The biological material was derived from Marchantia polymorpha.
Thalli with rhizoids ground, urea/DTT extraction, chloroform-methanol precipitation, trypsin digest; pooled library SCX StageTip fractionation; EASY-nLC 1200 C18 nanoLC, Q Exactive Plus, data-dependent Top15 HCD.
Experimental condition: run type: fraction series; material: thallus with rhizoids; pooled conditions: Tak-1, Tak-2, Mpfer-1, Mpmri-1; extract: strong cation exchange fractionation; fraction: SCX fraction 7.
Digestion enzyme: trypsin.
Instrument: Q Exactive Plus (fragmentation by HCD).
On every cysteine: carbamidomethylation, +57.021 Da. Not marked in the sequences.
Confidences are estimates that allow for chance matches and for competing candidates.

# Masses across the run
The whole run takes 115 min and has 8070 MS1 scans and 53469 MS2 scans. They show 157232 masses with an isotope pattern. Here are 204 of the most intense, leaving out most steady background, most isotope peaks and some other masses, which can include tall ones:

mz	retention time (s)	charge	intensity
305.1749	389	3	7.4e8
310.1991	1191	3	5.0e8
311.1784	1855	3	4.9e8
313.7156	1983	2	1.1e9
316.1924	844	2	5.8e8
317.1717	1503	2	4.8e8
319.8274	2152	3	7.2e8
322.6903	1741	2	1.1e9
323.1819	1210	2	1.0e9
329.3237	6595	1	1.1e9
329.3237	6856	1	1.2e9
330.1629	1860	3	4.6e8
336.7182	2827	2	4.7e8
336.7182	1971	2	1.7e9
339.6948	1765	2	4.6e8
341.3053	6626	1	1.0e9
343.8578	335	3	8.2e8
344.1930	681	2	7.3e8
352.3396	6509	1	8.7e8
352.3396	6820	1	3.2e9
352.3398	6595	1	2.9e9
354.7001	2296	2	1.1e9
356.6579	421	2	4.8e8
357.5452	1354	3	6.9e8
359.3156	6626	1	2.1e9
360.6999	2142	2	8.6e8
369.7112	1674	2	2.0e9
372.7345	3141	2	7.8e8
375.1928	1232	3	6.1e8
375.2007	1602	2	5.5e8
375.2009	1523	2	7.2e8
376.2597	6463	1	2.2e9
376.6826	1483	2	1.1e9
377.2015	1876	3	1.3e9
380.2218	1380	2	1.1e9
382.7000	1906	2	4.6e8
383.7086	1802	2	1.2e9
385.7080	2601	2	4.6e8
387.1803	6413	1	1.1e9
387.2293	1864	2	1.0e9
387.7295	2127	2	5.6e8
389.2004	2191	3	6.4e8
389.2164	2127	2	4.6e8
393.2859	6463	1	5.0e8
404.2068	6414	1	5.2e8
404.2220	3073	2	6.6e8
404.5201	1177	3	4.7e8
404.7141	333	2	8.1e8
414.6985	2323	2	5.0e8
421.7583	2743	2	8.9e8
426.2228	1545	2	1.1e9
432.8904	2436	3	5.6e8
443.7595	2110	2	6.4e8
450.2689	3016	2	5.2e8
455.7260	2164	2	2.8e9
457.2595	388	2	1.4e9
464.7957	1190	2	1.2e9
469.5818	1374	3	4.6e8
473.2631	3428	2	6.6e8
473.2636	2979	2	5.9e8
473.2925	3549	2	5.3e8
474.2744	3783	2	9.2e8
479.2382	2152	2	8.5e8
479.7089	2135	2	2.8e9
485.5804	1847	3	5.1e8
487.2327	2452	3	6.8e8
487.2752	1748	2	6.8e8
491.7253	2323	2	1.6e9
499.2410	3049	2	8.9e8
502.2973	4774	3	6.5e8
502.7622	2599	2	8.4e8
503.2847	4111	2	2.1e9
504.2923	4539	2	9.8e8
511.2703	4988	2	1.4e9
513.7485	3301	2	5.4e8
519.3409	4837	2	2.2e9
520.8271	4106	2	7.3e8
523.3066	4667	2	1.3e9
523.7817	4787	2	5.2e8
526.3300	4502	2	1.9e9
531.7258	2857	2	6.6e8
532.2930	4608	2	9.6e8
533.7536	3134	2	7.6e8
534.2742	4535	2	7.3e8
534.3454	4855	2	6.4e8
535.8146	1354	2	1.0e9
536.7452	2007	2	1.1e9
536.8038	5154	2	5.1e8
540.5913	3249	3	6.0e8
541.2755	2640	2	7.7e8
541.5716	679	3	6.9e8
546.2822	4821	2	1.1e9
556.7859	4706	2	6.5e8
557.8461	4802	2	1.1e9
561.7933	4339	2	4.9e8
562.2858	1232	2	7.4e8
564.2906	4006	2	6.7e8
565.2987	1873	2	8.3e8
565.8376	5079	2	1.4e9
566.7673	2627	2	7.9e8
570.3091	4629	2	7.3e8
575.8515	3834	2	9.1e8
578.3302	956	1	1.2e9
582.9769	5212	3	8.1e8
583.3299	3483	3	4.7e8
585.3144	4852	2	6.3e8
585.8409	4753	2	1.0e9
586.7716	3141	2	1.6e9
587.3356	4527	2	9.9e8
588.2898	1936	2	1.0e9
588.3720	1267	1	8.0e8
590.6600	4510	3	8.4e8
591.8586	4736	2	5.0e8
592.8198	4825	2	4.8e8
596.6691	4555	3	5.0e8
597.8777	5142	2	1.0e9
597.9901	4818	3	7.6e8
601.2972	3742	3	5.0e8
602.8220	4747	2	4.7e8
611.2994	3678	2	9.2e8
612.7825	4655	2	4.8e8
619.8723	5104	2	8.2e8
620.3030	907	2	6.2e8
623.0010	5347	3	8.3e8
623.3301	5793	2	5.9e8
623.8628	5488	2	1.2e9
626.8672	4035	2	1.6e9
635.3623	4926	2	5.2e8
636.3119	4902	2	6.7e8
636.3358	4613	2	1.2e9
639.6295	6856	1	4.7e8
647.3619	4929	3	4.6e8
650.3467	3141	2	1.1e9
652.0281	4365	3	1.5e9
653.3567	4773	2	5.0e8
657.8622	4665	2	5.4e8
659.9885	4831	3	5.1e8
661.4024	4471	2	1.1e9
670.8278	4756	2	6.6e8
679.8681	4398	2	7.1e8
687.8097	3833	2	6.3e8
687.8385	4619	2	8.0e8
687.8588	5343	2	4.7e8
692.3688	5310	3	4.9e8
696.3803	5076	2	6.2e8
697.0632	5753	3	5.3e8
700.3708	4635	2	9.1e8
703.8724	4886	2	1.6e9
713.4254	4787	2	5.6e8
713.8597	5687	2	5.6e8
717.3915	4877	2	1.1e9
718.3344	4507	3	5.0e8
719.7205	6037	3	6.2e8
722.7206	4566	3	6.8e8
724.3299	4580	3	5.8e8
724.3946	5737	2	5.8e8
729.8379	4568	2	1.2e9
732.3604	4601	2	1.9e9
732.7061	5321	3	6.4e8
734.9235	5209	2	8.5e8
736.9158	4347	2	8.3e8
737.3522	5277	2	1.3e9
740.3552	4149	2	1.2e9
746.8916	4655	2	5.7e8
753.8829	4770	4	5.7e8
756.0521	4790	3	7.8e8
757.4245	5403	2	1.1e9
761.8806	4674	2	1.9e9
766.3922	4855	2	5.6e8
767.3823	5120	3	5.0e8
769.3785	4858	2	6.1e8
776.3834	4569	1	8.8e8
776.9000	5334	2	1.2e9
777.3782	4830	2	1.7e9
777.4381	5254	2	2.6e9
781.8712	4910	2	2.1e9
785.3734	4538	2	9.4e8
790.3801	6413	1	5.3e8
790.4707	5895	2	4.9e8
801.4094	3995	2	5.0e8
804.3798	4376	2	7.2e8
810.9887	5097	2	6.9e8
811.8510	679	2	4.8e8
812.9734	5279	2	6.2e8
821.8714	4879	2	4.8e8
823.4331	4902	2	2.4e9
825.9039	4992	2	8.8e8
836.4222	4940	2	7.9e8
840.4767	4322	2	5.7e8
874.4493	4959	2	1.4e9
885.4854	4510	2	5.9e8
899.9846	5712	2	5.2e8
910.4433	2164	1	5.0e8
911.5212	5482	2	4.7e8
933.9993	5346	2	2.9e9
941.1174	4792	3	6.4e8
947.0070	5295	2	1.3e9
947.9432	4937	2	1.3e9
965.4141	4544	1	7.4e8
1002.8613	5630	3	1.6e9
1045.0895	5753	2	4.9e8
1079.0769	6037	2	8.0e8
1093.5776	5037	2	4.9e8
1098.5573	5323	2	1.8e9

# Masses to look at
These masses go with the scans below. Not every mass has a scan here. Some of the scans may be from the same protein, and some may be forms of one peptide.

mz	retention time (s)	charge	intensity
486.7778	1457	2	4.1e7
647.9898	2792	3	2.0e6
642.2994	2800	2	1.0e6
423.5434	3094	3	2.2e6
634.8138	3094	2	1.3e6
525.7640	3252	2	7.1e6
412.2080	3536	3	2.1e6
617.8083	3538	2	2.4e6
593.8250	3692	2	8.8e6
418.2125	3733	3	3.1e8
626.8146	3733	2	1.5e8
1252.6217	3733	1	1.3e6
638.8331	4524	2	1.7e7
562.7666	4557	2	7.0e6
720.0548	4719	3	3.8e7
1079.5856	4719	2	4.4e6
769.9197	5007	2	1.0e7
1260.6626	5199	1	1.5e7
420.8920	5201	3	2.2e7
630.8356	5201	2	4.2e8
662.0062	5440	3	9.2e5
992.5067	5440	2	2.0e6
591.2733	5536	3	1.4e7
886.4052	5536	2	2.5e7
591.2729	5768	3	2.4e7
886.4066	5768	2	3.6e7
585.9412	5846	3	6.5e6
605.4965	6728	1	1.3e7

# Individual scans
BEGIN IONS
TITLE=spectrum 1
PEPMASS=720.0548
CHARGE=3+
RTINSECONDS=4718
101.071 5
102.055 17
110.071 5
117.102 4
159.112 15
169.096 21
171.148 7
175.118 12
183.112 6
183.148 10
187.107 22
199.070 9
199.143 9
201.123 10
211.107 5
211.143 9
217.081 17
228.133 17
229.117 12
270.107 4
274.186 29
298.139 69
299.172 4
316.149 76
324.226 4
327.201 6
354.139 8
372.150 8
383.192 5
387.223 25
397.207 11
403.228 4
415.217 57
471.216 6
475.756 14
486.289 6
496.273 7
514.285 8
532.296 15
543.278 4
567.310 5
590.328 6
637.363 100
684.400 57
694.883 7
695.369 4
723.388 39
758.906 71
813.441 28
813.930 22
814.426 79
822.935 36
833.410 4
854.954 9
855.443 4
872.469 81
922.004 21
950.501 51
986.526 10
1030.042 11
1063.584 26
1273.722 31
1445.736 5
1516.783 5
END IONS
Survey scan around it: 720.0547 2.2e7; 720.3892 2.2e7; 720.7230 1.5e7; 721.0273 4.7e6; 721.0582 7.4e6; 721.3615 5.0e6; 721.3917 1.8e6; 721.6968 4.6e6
Potential peptides:
- VSEVVQAGDPILHEPALEVR, confident, 99%
From: Peptide deformylase (AXG93_3911s1450, A0A176W4A5)
Interpreted peaks: {"y11^2+": 637.363, "y16^2+": 872.469, "y15-NH3^2+": 814.426, "b3": 316.149, "y14^2+": 758.906, "b3-H2O": 298.139, "y6": 684.400, "b4": 415.217, "y8": 950.501, "y13^2+": 723.388, "y15^2+": 822.935, "y11": 1273.722, "y2": 274.186, "y7": 813.441, "y9": 1063.584, "a4": 387.223, "b2": 187.107, "y15-H2O^2+": 813.930, "b2-H2O": 169.096, "y17^2+": 922.004, "int(VQ)": 228.133, "int(SE)": 217.081, "Imm-E": 102.055, "a2": 159.112, "y9^2+": 532.296, "y8^2+": 475.756, "y1": 175.118, "int(EV)": 229.117, "b4-H2O": 397.207, "y19^2+": 1030.042, "y18^2+": 986.526, "int(PI-CO)": 183.148, "int(EV-CO)": 201.123, "int(PI)": 211.143, "int(SE-H2O)": 199.070, "int(VV)": 199.143, "int(QAGD)": 372.150, "b5": 514.285, "b5-H2O": 496.273, "y12^2+": 694.883, "int(VV-CO)": 171.148, "int(PILHE)": 590.328, "a5": 486.289, "int(VVQ)": 327.201, "int(EV-H2O)": 211.107, "Imm-Q": 101.071, "Imm-H": 110.071, "int(GDPI)": 383.192, "int(VQA)": 299.172, "int(PIL)": 324.226, "int(GDP)": 270.107, "b7-H2O": 695.369, "y3": 403.228}

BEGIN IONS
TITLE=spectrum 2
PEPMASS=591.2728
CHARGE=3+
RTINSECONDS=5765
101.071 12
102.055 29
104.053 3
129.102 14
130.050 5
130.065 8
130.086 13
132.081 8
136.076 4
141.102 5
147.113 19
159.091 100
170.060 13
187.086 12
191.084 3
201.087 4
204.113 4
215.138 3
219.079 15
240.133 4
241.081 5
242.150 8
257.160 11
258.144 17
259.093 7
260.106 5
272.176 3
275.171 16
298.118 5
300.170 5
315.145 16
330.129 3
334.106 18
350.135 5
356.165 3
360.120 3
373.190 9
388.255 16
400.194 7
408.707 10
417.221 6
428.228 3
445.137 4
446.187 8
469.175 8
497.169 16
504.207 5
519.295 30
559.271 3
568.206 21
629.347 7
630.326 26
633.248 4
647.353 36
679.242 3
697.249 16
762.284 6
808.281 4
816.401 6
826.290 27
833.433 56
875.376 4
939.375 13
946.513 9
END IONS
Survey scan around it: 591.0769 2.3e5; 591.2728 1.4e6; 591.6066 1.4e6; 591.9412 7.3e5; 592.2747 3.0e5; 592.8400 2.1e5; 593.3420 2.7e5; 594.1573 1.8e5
Potential peptides:
- M[+15.9949]ADYAEELWQMLQK, confident, 99%
From: Ferredoxin--NADP reductase, chloroplastic (AXG93_3612s1120, A0A176WBD1)
Interpreted peaks: {"Imm-W": 159.091, "y6": 833.433, "y5": 647.353, "y4": 519.295, "Imm-E": 102.055, "b7": 826.290, "y5-NH3": 630.326, "b5": 568.206, "y1": 147.113, "b3": 334.106, "y2-NH3": 258.144, "y3": 388.255, "int(WQ)": 315.145, "b4": 497.169, "y2": 275.171, "b6": 697.249, "b2": 219.079, "y1-H2O": 129.102, "y1-NH3": 130.086, "b8": 939.375, "Imm-Q": 101.071, "y2-H2O": 257.160, "y6-NH3^2+": 408.707, "int(QML)": 373.190, "y7": 946.513, "a4": 469.175, "int(LQ)": 242.150, "int(WQM)": 446.187, "int(EE)": 259.093, "y6^2+": 417.221, "y6-NH3": 816.401, "b5-CH4SO": 504.207, "int(EE-H2O)": 241.081, "int(ADY)": 350.135, "int(QM)": 260.106, "int(LW)": 300.170, "Imm-Y": 136.076, "b8-CH4SO": 875.376, "b7-H2O": 808.281, "b6-CH4SO": 633.248, "int(AE)": 201.087, "int(LW-CO)": 272.176, "int(AEE)": 330.129, "int(LWQM)": 559.271, "b6-H2O": 679.242, "a2": 191.084, "Imm-M": 104.053, "int(LWQ)": 428.228}

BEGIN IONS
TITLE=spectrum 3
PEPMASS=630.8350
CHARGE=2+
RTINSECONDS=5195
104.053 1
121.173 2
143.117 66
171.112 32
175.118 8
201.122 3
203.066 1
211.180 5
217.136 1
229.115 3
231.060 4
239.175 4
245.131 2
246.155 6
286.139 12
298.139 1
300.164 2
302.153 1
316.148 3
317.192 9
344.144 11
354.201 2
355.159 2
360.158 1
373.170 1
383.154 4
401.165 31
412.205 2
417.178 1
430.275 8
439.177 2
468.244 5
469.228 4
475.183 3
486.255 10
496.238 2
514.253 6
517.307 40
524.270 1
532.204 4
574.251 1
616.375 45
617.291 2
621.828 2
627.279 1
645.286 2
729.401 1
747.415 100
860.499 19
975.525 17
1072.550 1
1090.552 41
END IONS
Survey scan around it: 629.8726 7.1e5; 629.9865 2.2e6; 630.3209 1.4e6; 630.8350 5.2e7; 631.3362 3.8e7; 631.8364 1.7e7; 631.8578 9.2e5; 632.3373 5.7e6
Potential peptides:
- GIDDIMVSLAAR, confident, 99%
From: Ferredoxin--NADP reductase, chloroplastic (AXG93_3612s1120, A0A176WBD1)
Interpreted peaks: {"y7": 747.415, "a2": 143.117, "y6": 616.375, "y10": 1090.552, "y5": 517.307, "b2": 171.112, "b4": 401.165, "y8": 860.499, "y9": 975.525, "b3": 286.139, "int(IDD)": 344.144, "a5": 486.255, "y3": 317.192, "y1": 175.118, "y4": 430.275, "b5": 514.253, "y2": 246.155, "int(DD)": 231.060, "b4-H2O": 383.154, "int(SL)": 201.122, "int(ID)": 229.115, "int(DDIM)": 475.183, "b6": 645.286, "b5-H2O": 496.238, "parent-H2O^2+": 621.828, "y3-NH3": 300.164, "a6": 617.291, "int(IM)": 245.131, "y10-H2O": 1072.550, "Imm-M": 104.053, "int(IM-CO)": 217.136, "int(DD-CO)": 203.066, "a4": 373.170, "y7-H2O": 729.401, "b6-H2O": 627.279, "int(DIM)": 360.158}

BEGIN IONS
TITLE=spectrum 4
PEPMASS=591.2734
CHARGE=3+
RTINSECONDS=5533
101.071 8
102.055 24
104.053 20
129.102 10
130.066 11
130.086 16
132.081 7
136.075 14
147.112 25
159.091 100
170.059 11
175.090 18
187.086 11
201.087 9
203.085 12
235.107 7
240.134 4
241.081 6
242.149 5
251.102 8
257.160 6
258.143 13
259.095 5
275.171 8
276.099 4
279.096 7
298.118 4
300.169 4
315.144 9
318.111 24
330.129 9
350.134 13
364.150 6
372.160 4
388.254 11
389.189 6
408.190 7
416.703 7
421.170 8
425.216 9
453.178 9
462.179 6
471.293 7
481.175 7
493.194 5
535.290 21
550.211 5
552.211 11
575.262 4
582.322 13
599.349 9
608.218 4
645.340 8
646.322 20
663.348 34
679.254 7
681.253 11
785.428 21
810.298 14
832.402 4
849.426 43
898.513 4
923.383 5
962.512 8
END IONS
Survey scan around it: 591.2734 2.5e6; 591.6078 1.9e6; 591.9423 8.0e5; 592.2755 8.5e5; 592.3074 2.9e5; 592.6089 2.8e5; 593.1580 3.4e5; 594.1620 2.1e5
Same precursor as scan 2, but 4 min earlier. A modification may sit on another residue here, which would move the fragments between the two sites. Recurring here: scan 2's y1, y2 and y3.
Potential peptides:
- MADYAEELWQM[+15.9949]LQK, confident, 99%
From: Ferredoxin--NADP reductase, chloroplastic (AXG93_3612s1120, A0A176WBD1)
Interpreted peaks: {"Imm-W": 159.091, "y6": 849.426, "y5": 663.348, "y1": 147.112, "Imm-E": 102.055, "b3": 318.111, "y4": 535.290, "y6-CH4SO": 785.428, "y10^2+": 646.322, "Imm-M": 104.053, "a2": 175.090, "y1-NH3": 130.086, "b7": 810.298, "Imm-Y": 136.075, "int(ADY)": 350.134, "y2-NH3": 258.143, "b2": 203.085, "b6": 681.253, "b5": 552.211, "y3": 388.254, "y1-H2O": 129.102, "a4": 453.178, "int(WQ)": 315.144, "y5-CH4SO": 599.349, "y6^2+": 425.216, "int(AE)": 201.087, "int(AEE)": 330.129, "y7": 962.512, "Imm-Q": 101.071, "y2": 275.171, "int(ADYA)": 421.170, "int(DY-CO)": 251.102, "int(DY)": 279.096, "b4": 481.175, "y6-NH3^2+": 416.703, "int(YA)": 235.107, "y4-CH4SO": 471.293, "y2-H2O": 257.160, "int(WQM[+15.9949])": 462.179, "int(YAE)": 364.150, "int(YAEE)": 493.194, "b8": 923.383, "int(LQ)": 242.149, "int(LWQM[+15.9949])": 575.262, "y7-CH4SO": 898.513, "y6-NH3": 832.402, "int(QM[+15.9949])": 276.099, "int(LW)": 300.169}

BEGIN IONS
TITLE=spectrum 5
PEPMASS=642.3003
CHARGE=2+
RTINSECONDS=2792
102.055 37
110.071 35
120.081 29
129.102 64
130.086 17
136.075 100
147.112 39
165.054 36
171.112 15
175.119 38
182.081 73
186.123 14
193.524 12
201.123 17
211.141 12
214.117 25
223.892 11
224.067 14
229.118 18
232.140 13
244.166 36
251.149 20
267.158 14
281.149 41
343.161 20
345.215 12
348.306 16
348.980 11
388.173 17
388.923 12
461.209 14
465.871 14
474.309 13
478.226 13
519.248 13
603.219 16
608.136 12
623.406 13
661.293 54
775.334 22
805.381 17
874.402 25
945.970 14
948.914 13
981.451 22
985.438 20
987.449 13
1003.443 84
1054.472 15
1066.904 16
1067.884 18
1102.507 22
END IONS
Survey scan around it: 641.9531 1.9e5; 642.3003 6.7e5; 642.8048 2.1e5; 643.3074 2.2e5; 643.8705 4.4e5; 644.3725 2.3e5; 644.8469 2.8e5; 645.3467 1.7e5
Potential peptides:
- KGEQW[+31.9898]NVEVY, fairly confident, 85%
- anything else, doubtful, 15%
From: Ferredoxin--NADP reductase, chloroplastic (AXG93_3612s1120, A0A176WBD1)
Interpreted peaks: {"Imm-Y": 136.075, "b8": 1003.443, "y1": 182.081, "b5": 661.293, "y2": 281.149, "Imm-E": 102.055, "b7": 874.402, "b9": 1102.507, "b6": 775.334, "int(NVE)": 343.161, "b8-H2O": 985.438, "b6^2+": 388.173, "b2": 186.123}

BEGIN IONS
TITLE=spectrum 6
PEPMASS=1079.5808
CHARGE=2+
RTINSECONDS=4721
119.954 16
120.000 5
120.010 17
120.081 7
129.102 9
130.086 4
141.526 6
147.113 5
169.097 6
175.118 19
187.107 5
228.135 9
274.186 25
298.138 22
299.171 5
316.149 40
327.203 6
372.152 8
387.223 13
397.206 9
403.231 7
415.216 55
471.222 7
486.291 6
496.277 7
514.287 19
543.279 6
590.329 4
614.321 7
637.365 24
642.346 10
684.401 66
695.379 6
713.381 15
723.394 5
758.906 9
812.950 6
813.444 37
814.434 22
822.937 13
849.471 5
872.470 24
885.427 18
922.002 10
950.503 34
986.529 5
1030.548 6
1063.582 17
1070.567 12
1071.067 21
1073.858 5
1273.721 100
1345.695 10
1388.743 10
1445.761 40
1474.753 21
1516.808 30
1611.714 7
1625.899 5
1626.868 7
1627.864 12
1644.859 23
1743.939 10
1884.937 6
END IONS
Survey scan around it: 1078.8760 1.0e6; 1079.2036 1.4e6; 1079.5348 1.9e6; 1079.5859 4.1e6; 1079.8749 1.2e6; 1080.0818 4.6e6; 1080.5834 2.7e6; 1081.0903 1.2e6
The same neutral mass as scan 1, in a different charge state and at about the same time. The peaks in common include that scan's y11, y11^2+, y13^2+, y14^2+, y15^2+, y16^2+, y17^2+ and y18^2+.
Potential peptides:
- VSEVVQAGDPILHEPALEVR, confident, 99%
From: Peptide deformylase (AXG93_3911s1450, A0A176W4A5)
Interpreted peaks: {"y11": 1273.721, "y6": 684.401, "b4": 415.216, "y13": 1445.761, "b3": 316.149, "y7": 813.444, "y8": 950.503, "y14": 1516.808, "y2": 274.186, "y11^2+": 637.365, "y16^2+": 872.470, "y15": 1644.859, "b3-H2O": 298.138, "b14": 1474.753, "parent-NH3^2+": 1071.067, "y1": 175.118, "b5": 514.287, "b9": 885.427, "y9": 1063.582, "b7": 713.381, "y15^2+": 822.937, "a4": 387.223, "parent-H2O^2+": 1070.567, "y15-H2O 13C": 1627.864, "y12": 1388.743, "y16": 1743.939, "b6": 642.346, "b13": 1345.695, "y17^2+": 922.002, "y14^2+": 758.906, "int(VQ)": 228.135, "b4-H2O": 397.206, "int(QAGD)": 372.152, "y15-H2O": 1626.868, "y3": 403.231, "b5-H2O": 496.277, "a5": 486.291, "b2-H2O": 169.097, "int(VVQ)": 327.203, "b7-H2O": 695.379, "y18^2+": 986.529, "y13^2+": 723.394, "b2": 187.107, "int(VQA)": 299.171, "int(PILHE)": 590.329}

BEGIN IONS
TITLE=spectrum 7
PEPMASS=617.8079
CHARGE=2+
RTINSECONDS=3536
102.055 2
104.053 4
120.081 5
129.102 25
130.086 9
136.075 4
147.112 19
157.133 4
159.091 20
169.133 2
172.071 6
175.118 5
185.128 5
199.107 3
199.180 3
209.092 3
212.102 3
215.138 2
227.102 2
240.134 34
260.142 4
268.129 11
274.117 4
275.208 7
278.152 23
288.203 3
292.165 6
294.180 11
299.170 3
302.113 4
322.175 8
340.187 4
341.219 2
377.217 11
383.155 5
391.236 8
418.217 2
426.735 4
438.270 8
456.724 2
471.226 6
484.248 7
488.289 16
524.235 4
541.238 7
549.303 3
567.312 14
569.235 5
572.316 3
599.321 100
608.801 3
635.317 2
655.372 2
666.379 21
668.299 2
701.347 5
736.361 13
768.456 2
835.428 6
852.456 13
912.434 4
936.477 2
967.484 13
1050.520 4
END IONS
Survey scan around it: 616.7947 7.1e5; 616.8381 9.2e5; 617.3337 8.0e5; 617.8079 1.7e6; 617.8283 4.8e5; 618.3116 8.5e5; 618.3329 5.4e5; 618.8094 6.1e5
Potential peptides:
- D[-18.0106]GIDWVEYKK, fairly confident, 85%
- anything else, doubtful, 15%
From: Ferredoxin--NADP reductase, chloroplastic (AXG93_3612s1120, A0A176WBD1)
Interpreted peaks: {"a3": 240.134, "y1-H2O": 129.102, "y5": 666.379, "Imm-W": 159.091, "y1": 147.112, "y4": 567.312, "y6": 852.456, "y7": 967.484, "b3": 268.129, "y1-NH3": 130.086, "y3": 438.270, "y7^2+": 484.248, "a5": 541.238, "y2": 275.208, "y6-NH3": 835.428, "b4": 383.155, "b5": 569.235, "Imm-Y": 136.075, "y6^2+": 426.735, "parent-H2O^2+": 608.801, "y4-H2O": 549.303, "Imm-E": 102.055, "b6": 668.299, "y6-NH3^2+": 418.217}

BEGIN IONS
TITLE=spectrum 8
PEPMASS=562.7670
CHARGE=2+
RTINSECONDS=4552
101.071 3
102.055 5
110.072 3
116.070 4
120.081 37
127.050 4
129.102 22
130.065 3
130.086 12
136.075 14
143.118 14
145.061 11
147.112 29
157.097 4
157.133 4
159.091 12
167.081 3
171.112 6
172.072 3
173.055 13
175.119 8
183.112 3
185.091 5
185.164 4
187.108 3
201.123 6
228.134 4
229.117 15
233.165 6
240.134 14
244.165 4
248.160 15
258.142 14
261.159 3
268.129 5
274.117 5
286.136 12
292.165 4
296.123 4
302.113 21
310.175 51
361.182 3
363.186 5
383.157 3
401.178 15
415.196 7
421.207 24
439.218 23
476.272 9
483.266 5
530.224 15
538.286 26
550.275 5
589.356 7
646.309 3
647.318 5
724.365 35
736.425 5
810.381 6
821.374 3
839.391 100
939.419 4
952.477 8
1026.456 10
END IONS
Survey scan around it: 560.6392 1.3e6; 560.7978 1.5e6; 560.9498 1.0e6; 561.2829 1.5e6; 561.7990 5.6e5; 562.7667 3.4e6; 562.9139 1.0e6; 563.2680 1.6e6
Potential peptides:
- DGIDWVEYK, confident, 99%
From: Ferredoxin--NADP reductase, chloroplastic (AXG93_3612s1120, A0A176WBD1)
Interpreted peaks: {"y6": 839.391, "y2": 310.175, "y5": 724.365, "y1": 147.112, "y4": 538.286, "y3-H2O": 421.207, "y3": 439.218, "y1-H2O": 129.102, "int(DW)": 302.113, "int(DWV)": 401.178, "int(DWVE)": 530.224, "int(ID)": 229.117, "int(GI-CO)": 143.118, "a3": 258.142, "Imm-Y": 136.075, "b2": 173.055, "b3": 286.136, "Imm-W": 159.091, "y1-NH3": 130.086, "a2": 145.061, "y7": 952.477, "int(IDW)": 415.196, "int(ID-CO)": 201.123, "int(GI)": 171.112, "int(DW-CO)": 274.117, "Imm-E": 102.055, "b3-H2O": 268.129, "y2-H2O": 292.165, "b4-H2O": 383.157, "y6-H2O": 821.374}

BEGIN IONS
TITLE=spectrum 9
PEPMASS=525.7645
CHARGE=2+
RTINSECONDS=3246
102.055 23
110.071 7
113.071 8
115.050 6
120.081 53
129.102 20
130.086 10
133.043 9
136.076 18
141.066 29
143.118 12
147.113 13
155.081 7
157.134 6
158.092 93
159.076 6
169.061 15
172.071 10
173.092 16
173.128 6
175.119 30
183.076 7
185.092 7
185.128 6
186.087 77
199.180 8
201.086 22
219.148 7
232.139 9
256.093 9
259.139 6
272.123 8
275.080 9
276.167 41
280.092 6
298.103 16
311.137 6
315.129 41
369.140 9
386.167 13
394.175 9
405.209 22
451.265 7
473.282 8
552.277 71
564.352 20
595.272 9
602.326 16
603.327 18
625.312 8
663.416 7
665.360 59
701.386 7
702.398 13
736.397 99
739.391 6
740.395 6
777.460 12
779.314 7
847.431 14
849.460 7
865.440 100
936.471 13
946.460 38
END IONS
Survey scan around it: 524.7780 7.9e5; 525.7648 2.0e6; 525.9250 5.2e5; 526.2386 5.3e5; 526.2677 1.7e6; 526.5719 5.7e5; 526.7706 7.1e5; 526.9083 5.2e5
Potential peptides:
- NAEALFETR, confident, 99%
From: Conserved oligomeric Golgi complex subunit 1 (AXG93_2269s1150, A0A176VIL8)
Interpreted peaks: {"y7": 865.440, "y6": 736.397, "a2": 158.092, "b2": 186.087, "y4": 552.277, "y5": 665.360, "Imm-F": 120.081, "y2": 276.167, "b3": 315.129, "y1": 175.119, "Imm-E": 102.055, "int(AE)": 201.086, "y3": 405.209, "int(AE-CO)": 173.092, "b3-NH3": 298.103, "b2-NH3": 169.061, "y7-H2O": 847.431, "b4": 386.167, "y8": 936.471, "b4-NH3": 369.140, "int(AEA)": 272.123, "int(AE-H2O)": 183.076, "int(AL)": 185.128, "y2-NH3": 259.139, "int(AL-CO)": 157.134}
Apparently also in the isolation window: CNNVLYLR, charge 2, m/z 526.27; its peaks: b2 275.080, y3 451.265, y4 564.352, y5 663.416, y6 777.460

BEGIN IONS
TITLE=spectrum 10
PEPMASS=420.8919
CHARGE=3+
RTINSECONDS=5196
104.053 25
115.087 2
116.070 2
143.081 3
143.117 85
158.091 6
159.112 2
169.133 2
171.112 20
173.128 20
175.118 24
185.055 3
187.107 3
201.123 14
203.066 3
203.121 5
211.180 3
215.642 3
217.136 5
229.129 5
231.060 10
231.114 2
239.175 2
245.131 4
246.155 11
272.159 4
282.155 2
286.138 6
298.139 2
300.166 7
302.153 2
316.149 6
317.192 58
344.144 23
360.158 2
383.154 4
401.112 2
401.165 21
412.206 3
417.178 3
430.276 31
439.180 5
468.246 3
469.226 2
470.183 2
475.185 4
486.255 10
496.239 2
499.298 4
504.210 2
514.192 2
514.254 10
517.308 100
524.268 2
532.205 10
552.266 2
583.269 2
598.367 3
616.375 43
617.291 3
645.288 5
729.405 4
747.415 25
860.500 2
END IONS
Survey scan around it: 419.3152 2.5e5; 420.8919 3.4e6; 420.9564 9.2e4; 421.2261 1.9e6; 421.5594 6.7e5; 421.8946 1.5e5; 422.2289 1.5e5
Same neutral mass as scan 3, in a different charge state and at about the same time. Recurring here: that scan's y1, y2, y3, y4, y5, y6, y7 and y8.
Potential peptides:
- GIDDIMVSLAAR, confident, 99%
From: Ferredoxin--NADP reductase, chloroplastic (AXG93_3612s1120, A0A176WBD1)
Interpreted peaks: {"y5": 517.308, "a2": 143.117, "y3": 317.192, "y6": 616.375, "y4": 430.276, "y7": 747.415, "Imm-M": 104.053, "y1": 175.118, "int(IDD)": 344.144, "b4": 401.165, "b2": 171.112, "int(SL-CO)": 173.128, "int(SL)": 201.123, "y2": 246.155, "a5": 486.255, "b5": 514.254, "int(DD)": 231.060, "y3-NH3": 300.166, "b3": 286.138, "y1-NH3": 158.091, "y2-NH3": 229.129, "b6": 645.288, "int(IM-CO)": 217.136, "int(MV-CO)": 203.121, "int(SLA)": 272.159, "int(IM)": 245.131, "int(DDIM)": 475.185, "b4-H2O": 383.154, "y5-H2O": 499.298, "y7-H2O": 729.405, "y4^2+": 215.642, "int(VS)": 187.107, "y6-H2O": 598.367, "int(AA)": 143.081, "a6": 617.291, "int(DD-CO)": 203.066, "b5-H2O": 496.239, "int(MV)": 231.114, "int(DIM)": 360.158, "int(AA-CO)": 115.087, "y8": 860.500, "int(VS-CO)": 159.112}

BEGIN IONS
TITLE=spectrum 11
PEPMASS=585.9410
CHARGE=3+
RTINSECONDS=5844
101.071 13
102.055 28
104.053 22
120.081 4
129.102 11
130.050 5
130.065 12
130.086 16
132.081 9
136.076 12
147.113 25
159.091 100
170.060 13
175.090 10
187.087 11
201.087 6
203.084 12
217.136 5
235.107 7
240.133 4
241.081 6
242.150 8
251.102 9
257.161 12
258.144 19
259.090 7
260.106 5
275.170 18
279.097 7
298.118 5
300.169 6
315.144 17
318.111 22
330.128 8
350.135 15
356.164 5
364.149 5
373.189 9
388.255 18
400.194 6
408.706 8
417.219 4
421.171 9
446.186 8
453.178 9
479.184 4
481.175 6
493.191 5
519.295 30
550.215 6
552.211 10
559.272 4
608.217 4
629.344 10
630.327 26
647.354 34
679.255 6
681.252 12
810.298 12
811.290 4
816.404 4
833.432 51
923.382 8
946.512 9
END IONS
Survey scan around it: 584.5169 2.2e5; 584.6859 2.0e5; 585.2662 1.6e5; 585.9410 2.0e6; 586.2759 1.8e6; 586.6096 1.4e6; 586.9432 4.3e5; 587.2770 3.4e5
Against scan 2, the neutral mass is about 16.00 Da lighter. Shared peaks include that scan's y1, y2, y3, y4, y5, y6, y6^2+ and y7. Moved by the same mass: that scan's b2 to 203.084, b3 to 318.111, b4 to 481.175, b5 to 552.211, b6 to 681.252.
Potential peptides:
- MADYAEELWQMLQK, confident, 99%
From: Ferredoxin--NADP reductase, chloroplastic (AXG93_3612s1120, A0A176WBD1)
Interpreted peaks: {"Imm-W": 159.091, "y6": 833.432, "y5": 647.354, "y4": 519.295, "Imm-E": 102.055, "y5-NH3": 630.327, "y1": 147.113, "b3": 318.111, "Imm-M": 104.053, "y2-NH3": 258.144, "y3": 388.255, "y2": 275.170, "int(WQ)": 315.144, "y1-NH3": 130.086, "int(ADY)": 350.135, "Imm-Q": 101.071, "Imm-Y": 136.076, "b7": 810.298, "b6": 681.252, "b2": 203.084, "y2-H2O": 257.161, "y1-H2O": 129.102, "a2": 175.090, "b5": 552.211, "y7": 946.512, "int(ADYA)": 421.171, "a4": 453.178, "int(QML)": 373.189, "int(DY-CO)": 251.102, "int(AEE)": 330.128, "y6-NH3^2+": 408.706, "int(LQ)": 242.150, "int(WQM)": 446.186, "b8": 923.382, "int(EE)": 259.090, "int(YA)": 235.107, "int(DY)": 279.097, "b4": 481.175, "int(EE-H2O)": 241.081, "int(AE)": 201.087, "int(LW)": 300.169, "int(YAE)": 364.149, "int(YAEE)": 493.191, "int(QM)": 260.106, "y6^2+": 417.219, "int(LWQM)": 559.272, "y6-NH3": 816.404}

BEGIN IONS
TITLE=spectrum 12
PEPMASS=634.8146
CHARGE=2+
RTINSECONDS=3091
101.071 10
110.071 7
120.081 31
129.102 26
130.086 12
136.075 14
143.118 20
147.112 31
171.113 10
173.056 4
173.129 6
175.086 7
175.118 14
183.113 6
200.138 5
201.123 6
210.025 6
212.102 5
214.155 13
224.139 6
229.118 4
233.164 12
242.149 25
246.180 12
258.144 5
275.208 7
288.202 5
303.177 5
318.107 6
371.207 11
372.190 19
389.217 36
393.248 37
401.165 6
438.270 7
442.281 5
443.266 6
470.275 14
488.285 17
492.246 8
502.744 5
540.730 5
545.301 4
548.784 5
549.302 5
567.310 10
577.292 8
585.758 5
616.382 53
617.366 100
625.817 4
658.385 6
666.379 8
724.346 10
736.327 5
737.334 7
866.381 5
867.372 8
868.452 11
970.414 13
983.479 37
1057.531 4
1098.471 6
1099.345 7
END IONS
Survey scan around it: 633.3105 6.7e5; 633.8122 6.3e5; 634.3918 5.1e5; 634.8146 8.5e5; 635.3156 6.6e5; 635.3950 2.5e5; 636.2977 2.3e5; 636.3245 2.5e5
Relative to scan 7, the neutral mass is about 34.01 Da heavier. Shared peaks include that scan's y1, y2, y3, y4 and y5.
Potential peptides:
- DGIDW[+15.9949]VEYKK, fairly confident, 90%
From: Ferredoxin--NADP reductase, chloroplastic (AXG93_3612s1120, A0A176WBD1)
Interpreted peaks: {"y7": 983.479, "y1": 147.112, "y1-H2O": 129.102, "Imm-Y": 136.075, "y1-NH3": 130.086, "y6": 868.452, "y4": 567.310, "y5": 666.379, "y7^2+": 492.246, "y9^2+": 577.292, "y2": 275.208, "y3": 438.270, "b4": 401.165, "y8^2+": 548.784, "y4-H2O": 549.302, "a3": 258.144, "b2": 173.056}

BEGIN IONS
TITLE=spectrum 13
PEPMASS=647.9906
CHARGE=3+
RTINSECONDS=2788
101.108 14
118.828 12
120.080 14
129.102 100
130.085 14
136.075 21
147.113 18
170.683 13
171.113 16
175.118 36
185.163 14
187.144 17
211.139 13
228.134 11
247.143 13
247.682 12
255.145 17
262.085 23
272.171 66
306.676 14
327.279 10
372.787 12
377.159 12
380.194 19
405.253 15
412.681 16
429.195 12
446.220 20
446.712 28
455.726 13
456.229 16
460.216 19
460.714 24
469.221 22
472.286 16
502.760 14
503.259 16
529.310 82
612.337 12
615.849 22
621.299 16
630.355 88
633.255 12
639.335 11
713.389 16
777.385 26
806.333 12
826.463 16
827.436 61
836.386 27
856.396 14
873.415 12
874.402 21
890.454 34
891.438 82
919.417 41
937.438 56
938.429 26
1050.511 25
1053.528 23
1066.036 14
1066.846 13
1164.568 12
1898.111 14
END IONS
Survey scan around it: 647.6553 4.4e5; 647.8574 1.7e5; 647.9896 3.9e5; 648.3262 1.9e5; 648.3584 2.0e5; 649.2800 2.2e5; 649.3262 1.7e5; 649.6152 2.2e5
Potential peptides:
- LPSHADTNTLNM[+15.9949]TGTVPR via the M+1 peak, confident, 99%
From: Conserved oligomeric Golgi complex subunit 1 (AXG93_2269s1150, A0A176VIL8)
Interpreted peaks: {"y6": 630.355, "y5": 529.310, "y8": 891.438, "y2": 272.171, "y8-CH4SO": 827.436, "b9": 937.438, "b9-H2O": 919.417, "y1": 175.118, "b8": 836.386, "y7": 777.385, "b10": 1050.511, "b9-NH3^2+": 460.714, "int(NM[+15.9949])": 262.085, "b9^2+": 469.221, "y8-NH3": 874.402, "y8^2+": 446.220, "b9-H2O^2+": 460.216, "y7-H2O^2+": 380.194, "y2-NH3": 255.145, "y9^2+ 13C": 503.259, "y7-CH4SO": 713.389, "b6": 621.299, "y4": 472.286, "y9^2+": 502.760, "y6-H2O^2+": 306.676, "y6-H2O": 612.337, "y8-H2O": 873.415, "b11": 1164.568, "y4-NH3^2+": 228.134}

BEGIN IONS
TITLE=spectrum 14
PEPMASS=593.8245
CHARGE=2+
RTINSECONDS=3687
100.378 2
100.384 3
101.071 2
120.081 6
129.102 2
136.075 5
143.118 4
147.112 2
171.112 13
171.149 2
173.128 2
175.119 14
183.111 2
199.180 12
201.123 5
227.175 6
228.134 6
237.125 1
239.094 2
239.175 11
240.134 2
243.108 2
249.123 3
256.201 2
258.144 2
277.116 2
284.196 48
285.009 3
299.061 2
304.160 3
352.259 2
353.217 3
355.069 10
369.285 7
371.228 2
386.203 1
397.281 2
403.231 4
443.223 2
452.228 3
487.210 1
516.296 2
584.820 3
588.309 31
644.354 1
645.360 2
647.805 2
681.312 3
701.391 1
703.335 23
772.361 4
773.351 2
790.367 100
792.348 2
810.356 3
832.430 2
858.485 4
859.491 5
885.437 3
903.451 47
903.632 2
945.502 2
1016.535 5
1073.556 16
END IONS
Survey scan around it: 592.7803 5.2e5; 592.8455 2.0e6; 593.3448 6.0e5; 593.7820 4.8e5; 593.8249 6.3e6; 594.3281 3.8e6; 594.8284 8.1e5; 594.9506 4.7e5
Potential peptides:
- LGLLSDGQVER, confident, 99%
From: Conserved oligomeric Golgi complex subunit 1 (AXG93_2269s1150, A0A176VIL8)
Interpreted peaks: {"y7": 790.367, "b3": 284.196, "y8": 903.451, "y5": 588.309, "y6": 703.335, "y10": 1073.556, "y1": 175.119, "b2": 171.112, "int(LL-CO)": 199.180, "a4": 369.285, "int(LL)": 227.175, "int(QV)": 228.134, "int(LS)": 201.123, "y9": 1016.535, "y3": 403.231, "a2": 143.118, "y7-H2O": 772.361, "y8^2+": 452.228, "y2": 304.160, "y8-H2O": 885.437, "parent-H2O^2+": 584.820, "int(GLLS)": 371.228, "y8-H2O^2+": 443.223, "a3": 256.201, "int(LS-CO)": 173.128, "Imm-Q": 101.071, "b4": 397.281, "int(LS-H2O)": 183.111, "y3-NH3": 386.203}

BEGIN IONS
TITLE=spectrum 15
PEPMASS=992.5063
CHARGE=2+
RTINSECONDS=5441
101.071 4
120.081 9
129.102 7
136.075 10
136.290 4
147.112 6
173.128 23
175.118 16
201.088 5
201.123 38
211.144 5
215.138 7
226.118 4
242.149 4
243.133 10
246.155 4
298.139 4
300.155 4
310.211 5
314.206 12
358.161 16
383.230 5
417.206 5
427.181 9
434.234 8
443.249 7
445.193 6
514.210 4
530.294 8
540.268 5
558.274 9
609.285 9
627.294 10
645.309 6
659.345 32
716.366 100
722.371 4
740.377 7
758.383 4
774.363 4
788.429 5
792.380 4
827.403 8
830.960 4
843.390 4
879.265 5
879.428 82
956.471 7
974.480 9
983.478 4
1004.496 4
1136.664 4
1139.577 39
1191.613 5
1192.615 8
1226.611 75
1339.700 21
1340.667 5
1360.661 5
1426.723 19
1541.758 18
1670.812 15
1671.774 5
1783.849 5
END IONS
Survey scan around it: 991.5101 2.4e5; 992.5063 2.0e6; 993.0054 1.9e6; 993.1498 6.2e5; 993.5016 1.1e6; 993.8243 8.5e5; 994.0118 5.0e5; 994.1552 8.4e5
Potential peptides:
- TVLEDSLSFLYGPQSTAR, confident, 99%
From: Conserved oligomeric Golgi complex subunit 1 (AXG93_2269s1150, A0A176VIL8)
Interpreted peaks: {"y7": 716.366, "y8": 879.428, "y11": 1226.611, "y10": 1139.577, "b2": 201.123, "y6": 659.345, "a2": 173.128, "y12": 1339.700, "y13": 1426.723, "y14": 1541.758, "int(LED)": 358.161, "y1": 175.118, "b3": 314.206, "Imm-Y": 136.075, "b6-H2O": 627.294, "int(LE)": 243.133, "Imm-F": 120.081, "b9-H2O": 974.480, "b5": 558.274, "y4": 434.234, "b8-H2O": 827.403, "b7-H2O": 740.377, "b4": 443.249, "int(LE-CO)": 215.138, "b6": 645.309, "int(LEDS)": 445.193, "y4-NH3": 417.206, "b5-H2O": 540.268, "y2": 246.155, "Imm-Q": 101.071, "int(PQ)": 226.118, "b7": 758.383}

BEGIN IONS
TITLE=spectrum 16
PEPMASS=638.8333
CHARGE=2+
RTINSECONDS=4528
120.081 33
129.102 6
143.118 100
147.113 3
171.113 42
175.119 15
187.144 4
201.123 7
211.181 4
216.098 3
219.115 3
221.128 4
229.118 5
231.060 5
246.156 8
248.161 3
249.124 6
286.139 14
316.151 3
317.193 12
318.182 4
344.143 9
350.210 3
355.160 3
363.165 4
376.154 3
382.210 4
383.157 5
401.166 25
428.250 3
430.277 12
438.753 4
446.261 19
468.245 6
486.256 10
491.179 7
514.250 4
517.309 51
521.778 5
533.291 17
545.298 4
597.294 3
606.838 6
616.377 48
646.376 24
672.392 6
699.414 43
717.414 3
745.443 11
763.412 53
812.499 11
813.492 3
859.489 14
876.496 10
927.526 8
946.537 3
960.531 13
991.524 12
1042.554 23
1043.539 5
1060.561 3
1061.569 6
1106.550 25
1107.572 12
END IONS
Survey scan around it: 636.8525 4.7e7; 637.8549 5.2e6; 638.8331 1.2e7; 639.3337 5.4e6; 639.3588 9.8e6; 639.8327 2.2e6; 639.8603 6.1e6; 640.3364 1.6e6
Against scan 3, this peptide measures about 16.00 Da heavier. Recurring here: that scan's b4, b5, y1, y2, y3, y4, y5 and y6. Shifted by that mass: that scan's y7 to 763.412, y8 to 876.496, y9 to 991.524, y10 to 1106.550.
Potential peptides:
- GIDDIM[+15.9949]VSLAAR, confident, 99%
From: Ferredoxin--NADP reductase, chloroplastic (AXG93_3612s1120, A0A176WBD1)
Interpreted peaks: {"a2": 143.118, "y7": 763.412, "y5": 517.309, "y6": 616.377, "y7-CH4SO": 699.414, "b2": 171.113, "b4": 401.166, "y10": 1106.550, "y10-CH4SO": 1042.554, "y1": 175.119, "b3": 286.139, "y4": 430.277, "y3": 317.193, "y9": 991.524, "y8-CH4SO": 812.499, "a5": 486.256, "y8": 876.496, "int(IDD)": 344.143, "y2": 246.156, "y9-CH4SO": 927.526, "int(SL)": 201.123, "int(DDIM[+15.9949])": 491.179, "int(DD)": 231.060, "int(ID)": 229.118, "b4-H2O": 383.157, "b5": 514.250, "y7^2+": 382.210, "y8^2+": 438.753, "y7-CH4SO^2+": 350.210, "int(DIM[+15.9949])": 376.154}
Apparently also in the isolation window: GIFTNVISPTTK, charge 2, m/z 639.36; its peaks: y1 147.113, y2 248.161, b3 318.182, y4 446.261, y5 533.291, y6 646.376, y7 745.443, y8 859.489, y9 960.531

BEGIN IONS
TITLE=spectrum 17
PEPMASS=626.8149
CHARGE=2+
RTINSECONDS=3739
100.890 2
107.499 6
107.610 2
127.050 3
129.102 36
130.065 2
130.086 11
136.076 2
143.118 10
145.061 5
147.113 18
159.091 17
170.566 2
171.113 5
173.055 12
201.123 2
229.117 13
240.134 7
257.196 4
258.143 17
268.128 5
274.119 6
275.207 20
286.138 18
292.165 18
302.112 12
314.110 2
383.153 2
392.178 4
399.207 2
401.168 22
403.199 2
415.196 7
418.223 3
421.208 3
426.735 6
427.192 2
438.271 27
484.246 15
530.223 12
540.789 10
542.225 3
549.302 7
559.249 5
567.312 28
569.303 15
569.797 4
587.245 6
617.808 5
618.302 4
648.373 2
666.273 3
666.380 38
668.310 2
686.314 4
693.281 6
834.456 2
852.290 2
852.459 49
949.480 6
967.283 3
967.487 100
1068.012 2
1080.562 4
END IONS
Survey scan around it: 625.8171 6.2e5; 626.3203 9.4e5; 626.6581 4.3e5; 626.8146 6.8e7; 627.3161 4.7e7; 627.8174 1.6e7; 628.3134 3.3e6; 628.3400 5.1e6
Relative to scan 12, this peptide measures about 16.00 Da lighter. The peaks in common include that scan's b2, b4, y1, y2, y3, y4 and y5. Moved by the same mass, divided by the ion's charge: scan 12's y6 to 852.459, y7 to 967.487, y7^2+ to 484.246, y8^2+ to 540.789, y9^2+ to 569.303.
Potential peptides:
- DGIDWVEYKK, confident, 99%
From: Ferredoxin--NADP reductase, chloroplastic (AXG93_3612s1120, A0A176WBD1)
Interpreted peaks: {"y7": 967.487, "y6": 852.459, "y5": 666.380, "y1-H2O": 129.102, "y4": 567.312, "y3": 438.271, "b4": 401.168, "y2": 275.207, "int(YK)": 292.165, "b3": 286.138, "y1": 147.113, "a3": 258.143, "Imm-W": 159.091, "y9^2+": 569.303, "y7^2+": 484.246, "int(ID)": 229.117, "int(DW)": 302.112, "b2": 173.055, "int(DWVE)": 530.223, "y1-NH3": 130.086, "int(GI-CO)": 143.118, "y8^2+": 540.789, "int(IDW)": 415.196, "y4-H2O": 549.302, "y7-H2O": 949.480, "int(DW-CO)": 274.119, "y6^2+": 426.735, "b5": 587.245, "a2": 145.061, "parent-H2O^2+": 617.808, "int(GI)": 171.113, "a5": 559.249, "b3-H2O": 268.128, "parent-NH3^2+": 618.302, "y2-H2O": 257.196, "int(VEY)": 392.178, "y8": 1080.562, "b6": 686.314, "int(EYK)": 421.208, "y6-NH3^2+": 418.223, "Imm-Y": 136.076, "b4-H2O": 383.153, "y6-H2O": 834.456, "int(ID-CO)": 201.123, "int(EYK-H2O)": 403.199, "y5-H2O": 648.373}

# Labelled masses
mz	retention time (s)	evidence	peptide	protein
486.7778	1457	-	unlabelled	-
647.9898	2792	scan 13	LPSHADTNTLNM[+15.9949]TGTVPR via the M+1 peak	Conserved oligomeric Golgi complex subunit 1 (A0A176VIL8)
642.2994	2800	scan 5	KGEQW[+31.9898]NVEVY	Ferredoxin--NADP reductase, chloroplastic (A0A176WBD1)
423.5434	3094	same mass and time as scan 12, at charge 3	DGIDW[+15.9949]VEYKK	Ferredoxin--NADP reductase, chloroplastic (A0A176WBD1)
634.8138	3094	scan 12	DGIDW[+15.9949]VEYKK	Ferredoxin--NADP reductase, chloroplastic (A0A176WBD1)
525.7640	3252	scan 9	NAEALFETR	Conserved oligomeric Golgi complex subunit 1 (A0A176VIL8)
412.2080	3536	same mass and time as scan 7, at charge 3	D[-18.0106]GIDWVEYKK	Ferredoxin--NADP reductase, chloroplastic (A0A176WBD1)
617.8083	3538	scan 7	D[-18.0106]GIDWVEYKK	Ferredoxin--NADP reductase, chloroplastic (A0A176WBD1)
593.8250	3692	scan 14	LGLLSDGQVER	Conserved oligomeric Golgi complex subunit 1 (A0A176VIL8)
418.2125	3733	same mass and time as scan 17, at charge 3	DGIDWVEYKK	Ferredoxin--NADP reductase, chloroplastic (A0A176WBD1)
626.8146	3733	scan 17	DGIDWVEYKK	Ferredoxin--NADP reductase, chloroplastic (A0A176WBD1)
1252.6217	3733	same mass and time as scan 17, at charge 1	DGIDWVEYKK	Ferredoxin--NADP reductase, chloroplastic (A0A176WBD1)
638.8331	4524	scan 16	GIDDIM[+15.9949]VSLAAR	Ferredoxin--NADP reductase, chloroplastic (A0A176WBD1)
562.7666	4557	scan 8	DGIDWVEYK	Ferredoxin--NADP reductase, chloroplastic (A0A176WBD1)
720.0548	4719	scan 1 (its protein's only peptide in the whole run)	VSEVVQAGDPILHEPALEVR	Peptide deformylase (A0A176W4A5) (rests on one peptide)
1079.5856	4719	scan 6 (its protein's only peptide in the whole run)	VSEVVQAGDPILHEPALEVR	Peptide deformylase (A0A176W4A5) (rests on one peptide)
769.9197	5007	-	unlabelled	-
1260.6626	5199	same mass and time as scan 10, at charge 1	GIDDIMVSLAAR	Ferredoxin--NADP reductase, chloroplastic (A0A176WBD1)
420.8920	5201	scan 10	GIDDIMVSLAAR	Ferredoxin--NADP reductase, chloroplastic (A0A176WBD1)
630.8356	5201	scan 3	GIDDIMVSLAAR	Ferredoxin--NADP reductase, chloroplastic (A0A176WBD1)
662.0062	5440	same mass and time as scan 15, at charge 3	TVLEDSLSFLYGPQSTAR	Conserved oligomeric Golgi complex subunit 1 (A0A176VIL8)
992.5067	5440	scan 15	TVLEDSLSFLYGPQSTAR	Conserved oligomeric Golgi complex subunit 1 (A0A176VIL8)
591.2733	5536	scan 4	MADYAEELWQM[+15.9949]LQK	Ferredoxin--NADP reductase, chloroplastic (A0A176WBD1)
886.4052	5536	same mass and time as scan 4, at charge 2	MADYAEELWQM[+15.9949]LQK	Ferredoxin--NADP reductase, chloroplastic (A0A176WBD1)
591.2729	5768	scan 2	M[+15.9949]ADYAEELWQMLQK	Ferredoxin--NADP reductase, chloroplastic (A0A176WBD1)
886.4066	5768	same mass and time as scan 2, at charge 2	M[+15.9949]ADYAEELWQMLQK	Ferredoxin--NADP reductase, chloroplastic (A0A176WBD1)
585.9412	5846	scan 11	MADYAEELWQMLQK	Ferredoxin--NADP reductase, chloroplastic (A0A176WBD1)
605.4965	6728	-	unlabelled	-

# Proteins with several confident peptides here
- Scans 2, 3, 4, 5, 7, 8, 10, 11, 12, 16 and 17: 5 peptides of Ferredoxin--NADP reductase, chloroplastic (AXG93_3612s1120, A0A176WBD1). These scans cover residues 310-323, 339-360 and 364-373 of its 373 residues.
- Scans 9, 13, 14 and 15: 4 peptides of Conserved oligomeric Golgi complex subunit 1 (AXG93_2269s1150, A0A176VIL8). These scans cover residues 18-26, 565-582, 987-1004 and 1165-1175 of its 1209 residues.